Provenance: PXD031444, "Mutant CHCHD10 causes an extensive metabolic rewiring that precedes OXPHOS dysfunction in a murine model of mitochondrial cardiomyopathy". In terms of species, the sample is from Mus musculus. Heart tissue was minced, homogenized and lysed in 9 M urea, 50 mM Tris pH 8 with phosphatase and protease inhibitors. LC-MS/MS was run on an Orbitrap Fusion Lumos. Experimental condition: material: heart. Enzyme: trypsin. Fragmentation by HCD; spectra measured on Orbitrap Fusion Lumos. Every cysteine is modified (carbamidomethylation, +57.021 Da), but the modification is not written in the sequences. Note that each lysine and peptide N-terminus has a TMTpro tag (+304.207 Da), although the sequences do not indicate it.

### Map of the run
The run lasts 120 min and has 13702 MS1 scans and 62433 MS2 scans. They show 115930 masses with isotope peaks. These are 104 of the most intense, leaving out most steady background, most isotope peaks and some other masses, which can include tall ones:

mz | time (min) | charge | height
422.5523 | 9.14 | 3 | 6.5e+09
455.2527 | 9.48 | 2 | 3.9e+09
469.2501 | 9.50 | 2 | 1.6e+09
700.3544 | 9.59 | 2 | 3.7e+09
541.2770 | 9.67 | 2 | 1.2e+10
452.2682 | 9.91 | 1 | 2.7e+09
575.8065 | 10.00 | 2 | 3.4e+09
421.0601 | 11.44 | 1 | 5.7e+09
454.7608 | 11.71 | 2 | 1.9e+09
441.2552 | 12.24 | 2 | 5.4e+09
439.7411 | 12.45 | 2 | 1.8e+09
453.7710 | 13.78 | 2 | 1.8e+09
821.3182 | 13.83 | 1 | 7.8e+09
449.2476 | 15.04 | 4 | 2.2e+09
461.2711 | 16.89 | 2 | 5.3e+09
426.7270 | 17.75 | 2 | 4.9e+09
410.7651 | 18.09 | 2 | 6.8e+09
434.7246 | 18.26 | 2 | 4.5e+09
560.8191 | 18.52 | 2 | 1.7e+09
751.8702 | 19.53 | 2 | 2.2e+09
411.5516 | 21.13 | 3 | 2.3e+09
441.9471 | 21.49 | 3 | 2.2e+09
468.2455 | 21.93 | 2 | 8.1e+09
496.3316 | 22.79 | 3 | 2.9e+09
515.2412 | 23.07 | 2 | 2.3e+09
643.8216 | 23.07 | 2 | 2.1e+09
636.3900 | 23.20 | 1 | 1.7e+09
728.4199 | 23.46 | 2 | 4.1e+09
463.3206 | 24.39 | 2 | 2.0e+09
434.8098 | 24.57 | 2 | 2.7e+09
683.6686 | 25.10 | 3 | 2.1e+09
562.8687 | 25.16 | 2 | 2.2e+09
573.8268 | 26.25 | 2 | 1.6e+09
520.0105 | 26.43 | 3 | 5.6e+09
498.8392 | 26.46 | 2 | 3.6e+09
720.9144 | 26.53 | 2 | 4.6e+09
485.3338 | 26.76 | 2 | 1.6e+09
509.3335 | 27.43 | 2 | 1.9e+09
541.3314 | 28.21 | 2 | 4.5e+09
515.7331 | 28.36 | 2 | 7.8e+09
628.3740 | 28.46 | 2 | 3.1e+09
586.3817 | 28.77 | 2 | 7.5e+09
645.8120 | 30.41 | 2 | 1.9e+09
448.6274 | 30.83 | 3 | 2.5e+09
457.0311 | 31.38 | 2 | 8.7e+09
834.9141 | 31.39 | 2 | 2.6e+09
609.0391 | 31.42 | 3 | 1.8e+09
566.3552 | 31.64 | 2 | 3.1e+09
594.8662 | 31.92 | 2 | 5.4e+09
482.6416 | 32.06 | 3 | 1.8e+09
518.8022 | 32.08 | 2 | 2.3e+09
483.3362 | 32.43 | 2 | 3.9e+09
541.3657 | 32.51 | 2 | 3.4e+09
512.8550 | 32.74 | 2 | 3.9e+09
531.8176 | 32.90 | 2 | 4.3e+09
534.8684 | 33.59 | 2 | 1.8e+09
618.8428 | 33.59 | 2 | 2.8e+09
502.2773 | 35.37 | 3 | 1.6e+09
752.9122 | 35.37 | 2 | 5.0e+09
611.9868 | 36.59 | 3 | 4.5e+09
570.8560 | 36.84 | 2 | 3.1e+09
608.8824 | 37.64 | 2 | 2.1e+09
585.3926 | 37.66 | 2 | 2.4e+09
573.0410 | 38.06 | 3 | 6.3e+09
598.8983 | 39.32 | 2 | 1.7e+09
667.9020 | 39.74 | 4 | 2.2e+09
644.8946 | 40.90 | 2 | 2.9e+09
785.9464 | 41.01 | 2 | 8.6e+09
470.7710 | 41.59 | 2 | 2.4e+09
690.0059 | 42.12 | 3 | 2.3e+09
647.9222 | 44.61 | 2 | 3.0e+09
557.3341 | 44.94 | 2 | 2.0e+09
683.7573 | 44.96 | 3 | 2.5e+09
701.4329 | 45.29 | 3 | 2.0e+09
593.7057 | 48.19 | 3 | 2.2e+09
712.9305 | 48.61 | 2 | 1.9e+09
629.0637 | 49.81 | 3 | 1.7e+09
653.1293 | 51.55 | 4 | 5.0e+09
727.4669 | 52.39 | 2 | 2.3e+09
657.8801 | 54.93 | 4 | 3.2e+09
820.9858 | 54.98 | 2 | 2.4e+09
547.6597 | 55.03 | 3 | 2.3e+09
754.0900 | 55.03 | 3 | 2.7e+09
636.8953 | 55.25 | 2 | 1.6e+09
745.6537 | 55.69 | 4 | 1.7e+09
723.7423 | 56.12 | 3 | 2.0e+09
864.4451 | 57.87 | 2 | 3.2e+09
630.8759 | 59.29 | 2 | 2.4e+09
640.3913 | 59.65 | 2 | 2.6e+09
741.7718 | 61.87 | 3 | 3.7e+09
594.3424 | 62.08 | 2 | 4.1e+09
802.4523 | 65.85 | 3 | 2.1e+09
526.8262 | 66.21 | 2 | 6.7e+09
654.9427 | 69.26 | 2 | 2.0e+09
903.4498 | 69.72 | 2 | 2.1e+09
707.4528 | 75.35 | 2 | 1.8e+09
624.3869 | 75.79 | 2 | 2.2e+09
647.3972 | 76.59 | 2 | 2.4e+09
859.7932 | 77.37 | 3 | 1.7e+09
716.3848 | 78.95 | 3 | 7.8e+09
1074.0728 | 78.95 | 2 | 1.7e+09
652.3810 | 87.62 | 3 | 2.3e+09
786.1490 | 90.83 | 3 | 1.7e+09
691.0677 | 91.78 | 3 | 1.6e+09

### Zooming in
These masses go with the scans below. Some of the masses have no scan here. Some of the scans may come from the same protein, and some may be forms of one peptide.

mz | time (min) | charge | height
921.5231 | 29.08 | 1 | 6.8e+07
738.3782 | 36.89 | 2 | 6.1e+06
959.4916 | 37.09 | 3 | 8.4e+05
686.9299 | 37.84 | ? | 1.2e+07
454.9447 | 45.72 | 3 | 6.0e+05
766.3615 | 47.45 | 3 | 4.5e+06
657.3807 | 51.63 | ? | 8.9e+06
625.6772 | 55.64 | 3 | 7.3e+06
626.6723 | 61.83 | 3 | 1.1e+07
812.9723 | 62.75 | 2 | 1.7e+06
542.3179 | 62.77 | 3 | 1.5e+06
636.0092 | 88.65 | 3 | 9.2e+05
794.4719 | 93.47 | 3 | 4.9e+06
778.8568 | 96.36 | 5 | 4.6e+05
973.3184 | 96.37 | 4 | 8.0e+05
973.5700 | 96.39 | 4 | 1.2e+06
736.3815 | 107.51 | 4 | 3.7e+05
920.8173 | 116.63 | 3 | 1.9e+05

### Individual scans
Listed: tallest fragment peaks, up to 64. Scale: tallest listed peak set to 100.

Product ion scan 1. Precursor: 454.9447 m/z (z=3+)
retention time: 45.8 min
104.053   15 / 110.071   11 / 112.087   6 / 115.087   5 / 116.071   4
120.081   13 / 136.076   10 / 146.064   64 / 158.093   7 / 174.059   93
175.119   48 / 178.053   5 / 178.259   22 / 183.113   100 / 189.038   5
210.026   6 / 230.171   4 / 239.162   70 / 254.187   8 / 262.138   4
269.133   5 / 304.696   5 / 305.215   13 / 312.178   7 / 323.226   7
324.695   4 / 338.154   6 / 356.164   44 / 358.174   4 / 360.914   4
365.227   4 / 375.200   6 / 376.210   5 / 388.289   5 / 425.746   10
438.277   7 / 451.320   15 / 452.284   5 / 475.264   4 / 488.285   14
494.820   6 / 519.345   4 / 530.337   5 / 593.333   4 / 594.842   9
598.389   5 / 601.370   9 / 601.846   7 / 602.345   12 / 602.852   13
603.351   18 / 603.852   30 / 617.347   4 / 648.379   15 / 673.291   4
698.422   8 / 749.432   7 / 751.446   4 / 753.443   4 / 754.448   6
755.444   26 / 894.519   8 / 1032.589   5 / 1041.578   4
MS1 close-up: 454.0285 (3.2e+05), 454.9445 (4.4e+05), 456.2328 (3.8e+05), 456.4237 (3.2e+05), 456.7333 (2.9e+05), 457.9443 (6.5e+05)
Interpreted peaks: 175.119 -> y1 +R, 375.200 -> y3 +AE, 488.285 -> y4 +L, 601.370 -> y5 +L, 698.422 -> y6 +P, 755.444 -> y7 +G, 452.284 -> b1 +F, 304.696 -> b2++ +R, 438.277 -> b5++ +GPL, 494.820 -> b6++ +L, 530.337 -> b7++ +A, 158.093 -> y1-NH3, 358.174 -> y3-NH3, 894.519 -> y8-NH3, 648.379 -> b3-NH3, 324.695 -> b3-NH3++, 112.087 -> immonium R-NH3, 120.081 -> immonium F, 305.215 -> cleaved tag
Leading candidate: FRGPLLAER
Match probability: 0.99

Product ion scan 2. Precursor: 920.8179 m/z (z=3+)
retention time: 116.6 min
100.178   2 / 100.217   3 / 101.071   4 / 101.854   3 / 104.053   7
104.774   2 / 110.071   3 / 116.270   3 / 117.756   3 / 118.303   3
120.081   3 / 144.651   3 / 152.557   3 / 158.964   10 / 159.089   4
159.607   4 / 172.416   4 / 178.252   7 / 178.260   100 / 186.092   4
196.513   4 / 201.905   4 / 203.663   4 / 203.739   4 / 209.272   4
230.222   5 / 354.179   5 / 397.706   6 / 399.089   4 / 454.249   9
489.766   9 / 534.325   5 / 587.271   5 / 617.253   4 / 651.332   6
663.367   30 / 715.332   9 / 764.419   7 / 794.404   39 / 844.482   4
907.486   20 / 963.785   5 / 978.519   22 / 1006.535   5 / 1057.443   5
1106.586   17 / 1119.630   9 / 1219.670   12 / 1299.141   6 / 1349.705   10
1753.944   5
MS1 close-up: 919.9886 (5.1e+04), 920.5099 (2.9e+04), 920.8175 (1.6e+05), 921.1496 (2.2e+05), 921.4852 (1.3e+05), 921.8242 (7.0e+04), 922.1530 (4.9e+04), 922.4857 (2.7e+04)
Interpreted peaks: 587.271 -> y4, 715.332 -> y5 +Q, 534.325 -> b2 +TQ, 663.367 -> b3 +E, 794.404 -> b4 +M, 907.486 -> b5 +L, 978.519 -> b6 +A, 1106.586 -> b7 +Q, 1219.670 -> b8 +L, 651.332 -> y5-CH4SO, 764.419 -> y6-CH4SO, 1119.630 -> y9-CH4SO, 101.071 -> immonium Q, 104.053 -> immonium M, 110.071 -> immonium H
Leading candidate: TQEMLAQLQETLELIQHM(+15.99)QR
Match probability: 0.90

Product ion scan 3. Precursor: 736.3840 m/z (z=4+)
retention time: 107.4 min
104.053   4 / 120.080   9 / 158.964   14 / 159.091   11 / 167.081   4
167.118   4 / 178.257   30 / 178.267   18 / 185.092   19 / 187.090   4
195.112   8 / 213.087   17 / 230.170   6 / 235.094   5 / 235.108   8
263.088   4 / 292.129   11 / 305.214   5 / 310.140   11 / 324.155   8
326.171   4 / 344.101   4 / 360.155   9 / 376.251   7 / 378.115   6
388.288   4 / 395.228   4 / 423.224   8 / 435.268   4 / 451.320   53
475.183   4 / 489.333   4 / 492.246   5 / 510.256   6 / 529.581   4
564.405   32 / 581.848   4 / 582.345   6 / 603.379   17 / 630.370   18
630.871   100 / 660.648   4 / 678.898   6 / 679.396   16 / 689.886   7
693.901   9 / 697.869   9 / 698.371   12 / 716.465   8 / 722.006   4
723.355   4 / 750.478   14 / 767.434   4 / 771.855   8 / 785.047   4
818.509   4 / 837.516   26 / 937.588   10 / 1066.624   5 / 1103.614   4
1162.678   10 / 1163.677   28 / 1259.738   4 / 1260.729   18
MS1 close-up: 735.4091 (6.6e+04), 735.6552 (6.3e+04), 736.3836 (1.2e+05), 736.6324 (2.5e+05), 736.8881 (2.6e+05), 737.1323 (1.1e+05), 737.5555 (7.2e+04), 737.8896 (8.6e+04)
Interpreted peaks: 451.320 -> y1 +K, 564.405 -> y2 +I, 750.478 -> y3 +W, 837.516 -> y4 +S, 1163.677 -> b7, 1260.729 -> b8 +P, 159.091 -> immonium W, 305.214 -> cleaved tag
Leading candidate: VYLTWPVPNCAEGCPGSWIK
Match probability: 0.80

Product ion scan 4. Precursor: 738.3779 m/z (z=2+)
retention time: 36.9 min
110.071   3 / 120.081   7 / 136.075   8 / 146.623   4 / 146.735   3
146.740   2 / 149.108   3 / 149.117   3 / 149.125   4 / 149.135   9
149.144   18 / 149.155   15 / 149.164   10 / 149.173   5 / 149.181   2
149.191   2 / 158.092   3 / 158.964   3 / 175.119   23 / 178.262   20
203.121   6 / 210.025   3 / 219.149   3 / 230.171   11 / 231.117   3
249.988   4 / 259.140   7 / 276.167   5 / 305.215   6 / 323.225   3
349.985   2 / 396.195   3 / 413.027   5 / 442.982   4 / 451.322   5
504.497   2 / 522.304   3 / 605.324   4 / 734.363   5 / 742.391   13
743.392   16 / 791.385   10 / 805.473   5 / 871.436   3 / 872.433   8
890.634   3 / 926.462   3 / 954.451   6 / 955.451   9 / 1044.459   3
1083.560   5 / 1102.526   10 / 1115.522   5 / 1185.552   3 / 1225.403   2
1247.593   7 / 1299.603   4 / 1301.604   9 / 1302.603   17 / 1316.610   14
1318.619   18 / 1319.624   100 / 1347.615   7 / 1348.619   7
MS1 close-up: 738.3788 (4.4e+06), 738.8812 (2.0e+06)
Interpreted peaks: 175.119 -> y1 +R, 276.167 -> y2 +T, 522.304 -> y4 +FV, 742.391 -> y6 +GY, 871.436 -> y7 +E, 605.324 -> b3 +GNE, 734.363 -> b4 +E, 791.385 -> b5 +G, 954.451 -> b6 +Y, 158.092 -> y1-NH3, 259.140 -> y2-NH3, 926.462 -> a6, 120.081 -> immonium F, 136.075 -> immonium Y, 305.215 -> cleaved tag
Leading candidate: GNEEGYFVTR
Match probability: 0.99

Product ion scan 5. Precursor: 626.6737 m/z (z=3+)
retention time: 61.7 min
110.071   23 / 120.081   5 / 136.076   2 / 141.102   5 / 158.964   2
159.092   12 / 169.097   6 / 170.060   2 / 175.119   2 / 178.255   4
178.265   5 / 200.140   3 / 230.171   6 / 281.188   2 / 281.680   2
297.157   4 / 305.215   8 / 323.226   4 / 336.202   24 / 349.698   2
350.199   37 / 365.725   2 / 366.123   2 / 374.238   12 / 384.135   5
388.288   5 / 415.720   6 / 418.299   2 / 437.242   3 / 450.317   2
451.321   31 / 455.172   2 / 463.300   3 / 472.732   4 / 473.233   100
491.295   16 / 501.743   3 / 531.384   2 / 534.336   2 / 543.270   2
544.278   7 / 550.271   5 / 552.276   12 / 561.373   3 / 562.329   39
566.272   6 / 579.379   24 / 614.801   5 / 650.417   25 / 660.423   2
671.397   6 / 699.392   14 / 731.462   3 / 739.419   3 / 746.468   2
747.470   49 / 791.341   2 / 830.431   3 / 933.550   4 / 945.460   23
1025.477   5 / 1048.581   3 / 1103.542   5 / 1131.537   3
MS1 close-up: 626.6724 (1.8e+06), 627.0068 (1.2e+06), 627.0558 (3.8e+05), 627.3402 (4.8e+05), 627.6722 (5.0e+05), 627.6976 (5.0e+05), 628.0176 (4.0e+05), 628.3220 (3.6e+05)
Interpreted peaks: 451.321 -> y1 +K, 579.379 -> y2 +Q, 650.417 -> y3 +A, 747.470 -> y4 +P, 374.238 -> y4++, 933.550 -> y5 +W, 1048.581 -> y6 +D, 491.295 -> b1 +W, 562.329 -> b2 +A, 699.392 -> b3 +H, 350.199 -> b3++, 830.431 -> b4 +M, 415.720 -> b4++, 945.460 -> b5 +D, 473.233 -> b5++, 1131.537 -> b6 +W, 566.272 -> b6++, 614.801 -> b7++ +P, 561.373 -> y2-H2O, 281.680 -> y2-NH3++, 365.725 -> y4-NH3++, 463.300 -> a1, 534.336 -> a2, 671.397 -> a3, 1103.542 -> a6, 141.102 -> internal PA-CO, 169.097 -> internal PA, 297.157 -> internal PAQ, 384.135 -> internal HMD, 455.172 -> internal AHMD, 110.071 -> immonium H, 159.092 -> immonium W, 305.215 -> cleaved tag
Leading candidate: WAHMDWPAQK
Match probability: 0.99

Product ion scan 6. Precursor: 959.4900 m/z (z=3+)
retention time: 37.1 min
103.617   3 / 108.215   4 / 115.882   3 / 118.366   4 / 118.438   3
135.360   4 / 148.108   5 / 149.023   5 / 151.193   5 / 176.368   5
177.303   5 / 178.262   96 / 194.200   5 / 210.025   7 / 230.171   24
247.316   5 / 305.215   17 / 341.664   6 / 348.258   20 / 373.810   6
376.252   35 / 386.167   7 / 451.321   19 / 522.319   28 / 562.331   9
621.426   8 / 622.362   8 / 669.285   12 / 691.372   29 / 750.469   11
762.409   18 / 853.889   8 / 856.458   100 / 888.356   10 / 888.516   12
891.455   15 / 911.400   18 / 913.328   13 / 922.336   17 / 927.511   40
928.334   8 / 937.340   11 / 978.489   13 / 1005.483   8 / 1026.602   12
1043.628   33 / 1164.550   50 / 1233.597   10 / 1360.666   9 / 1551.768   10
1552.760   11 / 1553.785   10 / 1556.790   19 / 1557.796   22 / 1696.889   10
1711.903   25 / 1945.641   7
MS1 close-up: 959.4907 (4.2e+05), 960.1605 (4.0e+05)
Interpreted peaks: 451.321 -> y1 +K, 1043.628 -> y7, 522.319 -> y7++, 622.362 -> y9++ +AE, 1711.903 -> y14, 856.458 -> y14++, 376.252 -> b1 +A, 562.331 -> b2 +W, 691.372 -> b3 +E, 762.409 -> b4 +A, 891.455 -> b5 +E, 978.489 -> b6 +S, 1164.550 -> b8 +AD, 1026.602 -> y7-NH3, 348.258 -> a1, 386.167 -> internal GQEA, 305.215 -> cleaved tag
Leading candidate: AWEAESADPGGQEAEPPRGQGK via the M+1 peak
Match probability: 0.90

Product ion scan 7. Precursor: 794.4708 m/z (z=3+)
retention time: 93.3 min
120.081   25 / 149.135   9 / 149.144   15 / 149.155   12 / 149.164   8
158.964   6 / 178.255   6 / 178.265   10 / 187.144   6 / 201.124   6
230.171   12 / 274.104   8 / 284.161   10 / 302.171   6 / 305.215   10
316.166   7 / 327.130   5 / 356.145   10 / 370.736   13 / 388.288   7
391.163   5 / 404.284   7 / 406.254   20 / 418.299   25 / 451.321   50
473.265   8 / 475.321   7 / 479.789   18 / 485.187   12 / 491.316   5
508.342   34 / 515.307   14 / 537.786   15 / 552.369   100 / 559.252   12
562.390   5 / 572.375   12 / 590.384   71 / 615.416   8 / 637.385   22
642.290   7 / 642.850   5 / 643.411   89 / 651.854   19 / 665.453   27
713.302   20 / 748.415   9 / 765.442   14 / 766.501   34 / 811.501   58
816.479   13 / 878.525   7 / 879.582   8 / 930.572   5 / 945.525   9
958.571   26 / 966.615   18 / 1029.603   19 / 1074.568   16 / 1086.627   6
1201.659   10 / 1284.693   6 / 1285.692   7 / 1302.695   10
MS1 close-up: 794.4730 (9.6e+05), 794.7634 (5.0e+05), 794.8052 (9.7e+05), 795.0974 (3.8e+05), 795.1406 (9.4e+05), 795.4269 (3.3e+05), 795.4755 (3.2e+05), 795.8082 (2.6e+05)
Interpreted peaks: 451.321 -> y1 +K, 552.369 -> y2 +T, 665.453 -> y3 +I, 766.501 -> y4 +T, 879.582 -> y5 +L, 966.615 -> y6 +S, 418.299 -> b1 +I, 475.321 -> b2 +G, 572.375 -> b3 +P, 643.411 -> b4 +A, 811.501 -> b6 +PA, 958.571 -> b7 +F, 1029.603 -> b8 +A, 1086.627 -> b9 +G, 1201.659 -> b10 +D, 1302.695 -> b11 +T, 945.525 -> y16-NH3++, 1284.693 -> b11-H2O, 615.416 -> a4, 930.572 -> a7, 201.124 -> internal IS, 274.104 -> internal GDT, 284.161 -> internal TIS-H2O, 302.171 -> internal TIS, 316.166 -> internal PAF, 391.163 -> internal FAGD, 559.252 -> internal PAFAGD, 120.081 -> immonium F, 305.215 -> cleaved tag, 1285.692 -> b11-H2O M+1
Leading candidate: IGPAPAFAGDTISLTITK
Match probability: 0.99
Apparently also in the isolation window: VSVPEEELDAMLQEGK (3+, m/z 794.77): 491.316 -> b2, 508.342 -> y2, 590.384 -> b3, 637.385 -> y3, 765.442 -> y4, 816.479 -> b5, 878.525 -> y5, 1074.568 -> b7

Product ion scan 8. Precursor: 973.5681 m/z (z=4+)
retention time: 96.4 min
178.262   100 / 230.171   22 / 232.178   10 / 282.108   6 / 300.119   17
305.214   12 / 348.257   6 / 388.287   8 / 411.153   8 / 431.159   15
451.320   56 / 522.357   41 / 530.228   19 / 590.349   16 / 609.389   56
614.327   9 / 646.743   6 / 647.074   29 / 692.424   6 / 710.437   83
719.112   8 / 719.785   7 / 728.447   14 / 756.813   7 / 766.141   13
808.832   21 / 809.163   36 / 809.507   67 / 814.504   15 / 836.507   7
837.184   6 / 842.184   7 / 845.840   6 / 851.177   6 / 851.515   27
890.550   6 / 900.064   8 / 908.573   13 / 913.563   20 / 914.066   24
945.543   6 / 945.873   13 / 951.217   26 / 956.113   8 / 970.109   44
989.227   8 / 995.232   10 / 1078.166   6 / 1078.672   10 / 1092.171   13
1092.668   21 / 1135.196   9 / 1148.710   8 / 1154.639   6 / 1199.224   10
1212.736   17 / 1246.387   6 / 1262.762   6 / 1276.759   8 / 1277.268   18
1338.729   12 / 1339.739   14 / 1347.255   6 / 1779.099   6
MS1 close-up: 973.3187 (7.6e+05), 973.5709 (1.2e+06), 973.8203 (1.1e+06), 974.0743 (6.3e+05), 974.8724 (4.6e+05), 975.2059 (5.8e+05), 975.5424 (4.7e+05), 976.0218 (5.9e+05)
Interpreted peaks: 451.320 -> y1 +K, 522.357 -> y2 +A, 609.389 -> y3 +S, 710.437 -> y4 +T, 809.507 -> y5 +V, 908.573 -> y6 +V, 1154.639 -> y8 +DM, 1338.729 -> y10 +PS, 590.349 -> b3 +GLD, 913.563 -> b8++, 970.109 -> b9++ +L, 647.074 -> b9+++, 1092.171 -> b11++ +PF, 728.447 -> b11+++, 1148.710 -> b12++ +L, 766.141 -> b12+++, 1212.736 -> b13++ +Q, 808.832 -> b13+++, 1276.759 -> b14++ +Q, 851.515 -> b14+++, 951.217 -> b17+++ +PSD, 692.424 -> y4-H2O, 282.108 -> internal PSD-H2O, 300.119 -> internal PSD, 431.159 -> internal PSDM, 530.228 -> internal PSDMV, 614.327 -> internal PFLQQ, 305.214 -> cleaved tag, 809.163 -> b13+++ M+1, 914.066 -> b8++ M+1, 1092.668 -> b11++ M+1, 1277.268 -> b14++ M+1, 1339.739 -> y10 M+1
Leading candidate: GLDKLEEKLPFLQQPSDMVVTSAK via the M+1 peak
Match probability: 0.90
Could also be: GLDKLEEKLPFLQQ(+0.98)PSDMVVTSAK (prob. 0.05)

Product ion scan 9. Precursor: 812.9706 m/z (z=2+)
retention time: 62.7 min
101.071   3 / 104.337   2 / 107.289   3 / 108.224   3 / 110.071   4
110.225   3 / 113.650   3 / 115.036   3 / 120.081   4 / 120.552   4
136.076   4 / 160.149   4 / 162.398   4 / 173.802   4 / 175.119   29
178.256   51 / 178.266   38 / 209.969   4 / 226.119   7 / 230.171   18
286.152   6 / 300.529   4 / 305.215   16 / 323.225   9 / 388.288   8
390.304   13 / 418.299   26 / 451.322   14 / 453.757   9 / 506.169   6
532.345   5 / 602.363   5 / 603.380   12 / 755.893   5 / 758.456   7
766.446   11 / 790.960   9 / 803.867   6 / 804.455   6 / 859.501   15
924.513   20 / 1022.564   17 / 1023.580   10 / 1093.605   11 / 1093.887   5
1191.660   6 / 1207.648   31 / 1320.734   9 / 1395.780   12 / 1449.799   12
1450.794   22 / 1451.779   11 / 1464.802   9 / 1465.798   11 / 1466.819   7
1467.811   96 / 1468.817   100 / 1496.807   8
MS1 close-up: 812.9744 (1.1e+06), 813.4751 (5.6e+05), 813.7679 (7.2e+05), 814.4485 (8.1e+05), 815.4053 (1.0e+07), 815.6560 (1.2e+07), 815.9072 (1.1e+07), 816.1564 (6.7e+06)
Interpreted peaks: 175.119 -> y1 +R, 602.363 -> y5, 758.456 -> y7 +GV, 859.501 -> y8 +T, 1022.564 -> y9 +Y, 1093.605 -> y10 +A, 1207.648 -> y11 +N, 418.299 -> b1 +L, 532.345 -> b2 +N, 603.380 -> b3 +A, 766.446 -> b4 +Y, 924.513 -> b6 +TG, 1023.580 -> b7 +V, 286.152 -> y2-NH3, 1191.660 -> b9-H2O, 390.304 -> a1, 804.455 -> p-NH3++, 101.071 -> immonium Q, 136.076 -> immonium Y, 305.215 -> cleaved tag
Leading candidate: LNAYTGVVSLQR
Match probability: 0.99

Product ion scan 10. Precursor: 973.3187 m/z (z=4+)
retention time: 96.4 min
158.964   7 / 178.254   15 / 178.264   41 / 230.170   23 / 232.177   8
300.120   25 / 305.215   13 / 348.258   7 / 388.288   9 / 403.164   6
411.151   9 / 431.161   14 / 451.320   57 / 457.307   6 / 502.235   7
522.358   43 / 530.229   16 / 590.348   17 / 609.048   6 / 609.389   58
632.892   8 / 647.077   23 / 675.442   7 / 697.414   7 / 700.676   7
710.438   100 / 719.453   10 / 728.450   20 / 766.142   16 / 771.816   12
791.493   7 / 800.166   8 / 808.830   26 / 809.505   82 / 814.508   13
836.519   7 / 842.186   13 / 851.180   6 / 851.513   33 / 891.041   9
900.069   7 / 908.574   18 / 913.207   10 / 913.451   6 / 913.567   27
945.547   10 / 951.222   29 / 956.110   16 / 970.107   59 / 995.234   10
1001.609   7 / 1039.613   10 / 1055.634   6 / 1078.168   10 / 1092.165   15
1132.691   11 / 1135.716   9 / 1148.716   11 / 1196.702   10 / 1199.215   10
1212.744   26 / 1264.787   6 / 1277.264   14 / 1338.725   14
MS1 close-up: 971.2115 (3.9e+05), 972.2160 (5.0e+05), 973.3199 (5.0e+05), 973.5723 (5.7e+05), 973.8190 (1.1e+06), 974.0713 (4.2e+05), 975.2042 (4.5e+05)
Interpreted peaks: 451.320 -> y1 +K, 522.358 -> y2 +A, 609.389 -> y3 +S, 710.438 -> y4 +T, 809.505 -> y5 +V, 908.574 -> y6 +V, 1039.613 -> y7 +M, 1338.725 -> y10 +PSD, 590.348 -> b3 +GLD, 1264.787 -> b6 +KLE, 632.892 -> b6++, 697.414 -> b7++ +E, 913.567 -> b8++ +K, 970.107 -> b9++ +L, 647.077 -> b9+++, 1092.165 -> b11++ +PF, 728.450 -> b11+++, 1148.716 -> b12++ +L, 766.142 -> b12+++, 1212.744 -> b13++ +Q, 808.830 -> b13+++, 851.513 -> b14+++ +Q, 951.222 -> b17+++ +PSD, 791.493 -> y5-H2O, 457.307 -> b2-H2O, 300.120 -> internal PSD, 431.161 -> internal PSDM, 530.229 -> internal PSDMV, 305.215 -> cleaved tag
Leading candidate: GLDKLEEKLPFLQQPSDMVVTSAK
Match probability: 0.99

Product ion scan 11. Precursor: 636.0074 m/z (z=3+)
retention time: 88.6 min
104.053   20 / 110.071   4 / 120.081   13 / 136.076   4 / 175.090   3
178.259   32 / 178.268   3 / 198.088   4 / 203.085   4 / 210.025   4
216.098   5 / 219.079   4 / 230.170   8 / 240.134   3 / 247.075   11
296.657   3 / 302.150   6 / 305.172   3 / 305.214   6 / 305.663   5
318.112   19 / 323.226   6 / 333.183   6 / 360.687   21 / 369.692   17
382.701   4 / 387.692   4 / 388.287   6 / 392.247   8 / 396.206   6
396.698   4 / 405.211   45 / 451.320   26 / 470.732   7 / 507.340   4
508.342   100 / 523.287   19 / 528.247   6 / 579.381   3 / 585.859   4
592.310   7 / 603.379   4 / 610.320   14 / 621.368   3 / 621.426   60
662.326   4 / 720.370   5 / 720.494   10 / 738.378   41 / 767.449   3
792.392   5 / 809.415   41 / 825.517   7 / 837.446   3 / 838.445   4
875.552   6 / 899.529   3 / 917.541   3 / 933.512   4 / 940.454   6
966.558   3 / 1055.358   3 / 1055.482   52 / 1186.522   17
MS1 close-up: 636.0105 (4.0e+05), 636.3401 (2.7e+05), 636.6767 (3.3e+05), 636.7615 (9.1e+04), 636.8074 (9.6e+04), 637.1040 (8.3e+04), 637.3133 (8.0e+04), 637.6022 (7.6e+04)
Interpreted peaks: 451.320 -> y1 +K, 508.342 -> y2 +G, 621.426 -> y3 +L, 720.494 -> y4 +V, 966.558 -> y6 +DM, 392.247 -> b1 +S, 523.287 -> b2 +M, 610.320 -> b3 +S, 738.378 -> b4 +Q, 809.415 -> b5 +A, 940.454 -> b6 +M, 1055.482 -> b7 +D, 1186.522 -> b8 +M, 592.310 -> b3-H2O, 720.370 -> b4-H2O, 792.392 -> b5-NH3, 175.090 -> internal AM-CO, 198.088 -> internal SQ-H2O, 203.085 -> internal AM, 216.098 -> internal SQ, 219.079 -> internal MS, 247.075 -> internal MD, 318.112 -> internal AMD, 104.053 -> immonium M, 305.214 -> cleaved tag
Leading candidate: SMSQAMDMVLGK
Match probability: 0.99

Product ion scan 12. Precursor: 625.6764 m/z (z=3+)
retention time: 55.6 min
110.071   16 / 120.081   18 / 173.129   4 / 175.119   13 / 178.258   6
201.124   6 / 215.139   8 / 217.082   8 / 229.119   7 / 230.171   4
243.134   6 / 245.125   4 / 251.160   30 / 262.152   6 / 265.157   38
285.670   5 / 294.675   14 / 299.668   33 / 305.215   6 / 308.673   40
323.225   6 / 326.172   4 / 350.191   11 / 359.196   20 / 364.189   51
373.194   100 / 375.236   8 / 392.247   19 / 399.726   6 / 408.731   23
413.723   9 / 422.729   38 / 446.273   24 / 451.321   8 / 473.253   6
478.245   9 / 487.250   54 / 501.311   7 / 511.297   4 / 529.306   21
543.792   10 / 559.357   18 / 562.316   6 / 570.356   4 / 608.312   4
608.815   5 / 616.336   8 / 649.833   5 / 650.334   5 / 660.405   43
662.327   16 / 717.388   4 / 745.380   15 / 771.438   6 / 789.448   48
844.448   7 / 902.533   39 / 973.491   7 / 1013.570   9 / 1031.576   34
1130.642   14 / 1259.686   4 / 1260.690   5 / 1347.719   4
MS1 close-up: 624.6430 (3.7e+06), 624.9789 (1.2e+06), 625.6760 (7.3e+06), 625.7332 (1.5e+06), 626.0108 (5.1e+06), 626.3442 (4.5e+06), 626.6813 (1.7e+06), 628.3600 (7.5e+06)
Interpreted peaks: 175.119 -> y1 +R, 262.152 -> y2 +S, 375.236 -> y3 +L, 446.273 -> y4 +A, 559.357 -> y5 +L, 660.405 -> y6 +T, 789.448 -> y7 +E, 902.533 -> y8 +L, 1031.576 -> y9 +E, 1130.642 -> y10 +V, 1259.686 -> y11 +E, 392.247 -> b1 +S, 529.306 -> b2 +H, 265.157 -> b2++, 616.336 -> b3 +S, 308.673 -> b3++, 745.380 -> b4 +E, 373.194 -> b4++, 844.448 -> b5 +V, 422.729 -> b5++, 973.491 -> b6 +E, 487.250 -> b6++, 543.792 -> b7++ +L, 608.312 -> b8++ +E, 245.125 -> y2-NH3, 771.438 -> y7-H2O, 1013.570 -> y9-H2O, 511.297 -> b2-H2O, 299.668 -> b3-H2O++, 364.189 -> b4-H2O++, 413.723 -> b5-H2O++, 478.245 -> b6-H2O++, 649.833 -> b9-H2O++, 501.311 -> a2, 717.388 -> a4, 173.129 -> internal LS-CO, 201.124 -> internal LS, 215.139 -> internal TL, 217.082 -> internal SE, 229.119 -> internal EV, 243.134 -> internal EL, 110.071 -> immonium H, 305.215 -> cleaved tag, 608.815 -> b8++ M+1, 650.334 -> b9-H2O++ M+1, 1260.690 -> y11 M+1
Leading candidate: SHSEVELETLALSR
Match probability: 0.99

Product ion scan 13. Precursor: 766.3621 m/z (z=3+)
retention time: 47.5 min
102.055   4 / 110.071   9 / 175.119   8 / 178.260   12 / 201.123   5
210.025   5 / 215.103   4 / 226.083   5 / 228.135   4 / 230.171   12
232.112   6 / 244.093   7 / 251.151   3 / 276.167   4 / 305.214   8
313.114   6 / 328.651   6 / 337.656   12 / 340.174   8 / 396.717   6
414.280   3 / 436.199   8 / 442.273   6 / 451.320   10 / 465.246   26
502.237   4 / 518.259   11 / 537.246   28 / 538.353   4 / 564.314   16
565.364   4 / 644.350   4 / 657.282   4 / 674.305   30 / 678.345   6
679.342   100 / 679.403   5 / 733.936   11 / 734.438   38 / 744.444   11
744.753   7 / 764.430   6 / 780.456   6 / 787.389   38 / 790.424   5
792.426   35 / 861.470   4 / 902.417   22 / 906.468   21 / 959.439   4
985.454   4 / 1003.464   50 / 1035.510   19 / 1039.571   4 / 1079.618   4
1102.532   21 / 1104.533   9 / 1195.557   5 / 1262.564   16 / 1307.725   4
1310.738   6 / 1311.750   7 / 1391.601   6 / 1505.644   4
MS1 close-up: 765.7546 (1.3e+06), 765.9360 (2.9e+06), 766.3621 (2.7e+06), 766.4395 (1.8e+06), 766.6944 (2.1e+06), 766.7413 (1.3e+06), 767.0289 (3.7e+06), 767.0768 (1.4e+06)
Interpreted peaks: 175.119 -> y1 +R, 276.167 -> y2 +T, 436.199 -> y3 +C, 537.246 -> y4 +T, 674.305 -> y5 +H, 337.656 -> y5++, 787.389 -> y6 +L, 902.417 -> y7 +D, 1003.464 -> y8 +T, 502.237 -> y8++, 1102.532 -> y9 +V, 1262.564 -> y10 +C, 1391.601 -> y11 +E, 1505.644 -> y12 +N, 465.246 -> b1 +C, 564.314 -> b2 +V, 679.342 -> b3 +D, 792.426 -> b4 +I, 906.468 -> b5 +N, 1035.510 -> b6 +E, 657.282 -> y5-NH3, 328.651 -> y5-H2O++, 985.454 -> y8-H2O, 764.430 -> a4, 201.123 -> internal VT, 215.103 -> internal VD, 226.083 -> internal NE-H2O, 228.135 -> internal IN, 244.093 -> internal NE, 251.151 -> internal LH, 102.055 -> immonium E, 110.071 -> immonium H, 305.214 -> cleaved tag
Leading candidate: CVDINECVTDLHTCTR
Match probability: 0.99

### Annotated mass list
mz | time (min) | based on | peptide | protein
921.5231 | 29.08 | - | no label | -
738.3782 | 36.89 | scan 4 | GNEEGYFVTR | Fbln2
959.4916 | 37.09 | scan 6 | AWEAESADPGGQEAEPPRGQGK via the M+1 peak | Plin5
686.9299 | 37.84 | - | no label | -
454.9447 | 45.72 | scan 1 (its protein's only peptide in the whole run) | FRGPLLAER | Cyld (rests on one peptide)
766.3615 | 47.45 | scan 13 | CVDINECVTDLHTCTR | Fbln2
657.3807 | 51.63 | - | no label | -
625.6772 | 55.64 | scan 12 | SHSEVELETLALSR | Plin5
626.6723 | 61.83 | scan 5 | WAHMDWPAQK | Plin5
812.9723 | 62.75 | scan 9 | LNAYTGVVSLQR | Fbln2
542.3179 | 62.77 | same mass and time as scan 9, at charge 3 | LNAYTGVVSLQR | Fbln2
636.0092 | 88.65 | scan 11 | SMSQAMDMVLGK | Plin5
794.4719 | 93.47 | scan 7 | IGPAPAFAGDTISLTITK | Fbln2
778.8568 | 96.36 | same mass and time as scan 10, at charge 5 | GLDKLEEKLPFLQQPSDMVVTSAK | Plin5
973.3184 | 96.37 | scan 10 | GLDKLEEKLPFLQQPSDMVVTSAK | Plin5
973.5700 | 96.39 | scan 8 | GLDKLEEKLPFLQQPSDMVVTSAK via the M+1 peak | Plin5
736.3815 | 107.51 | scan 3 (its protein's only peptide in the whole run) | VYLTWPVPNCAEGCPGSWIK (uncertain) | Gnptab, if the peptide is right (rests on one peptide)
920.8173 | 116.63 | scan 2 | TQEMLAQLQETLELIQHM(+15.99)QR | Plin5

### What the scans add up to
- Scans 2, 5, 6, 8, 10, 11 and 12: 6 peptides of Perilipin-5 (Plin5, Q8BVZ1). These scans cover residues 111-134, 161-172, 242-261, 290-303, 422-431 and 433-454 of its 463 residues.
- Scans 4, 7, 9 and 13: 4 peptides of Fibulin-2 (Fbln2, P37889). These scans cover residues 754-769, 1143-1170 and 1172-1183 of its 1221 residues.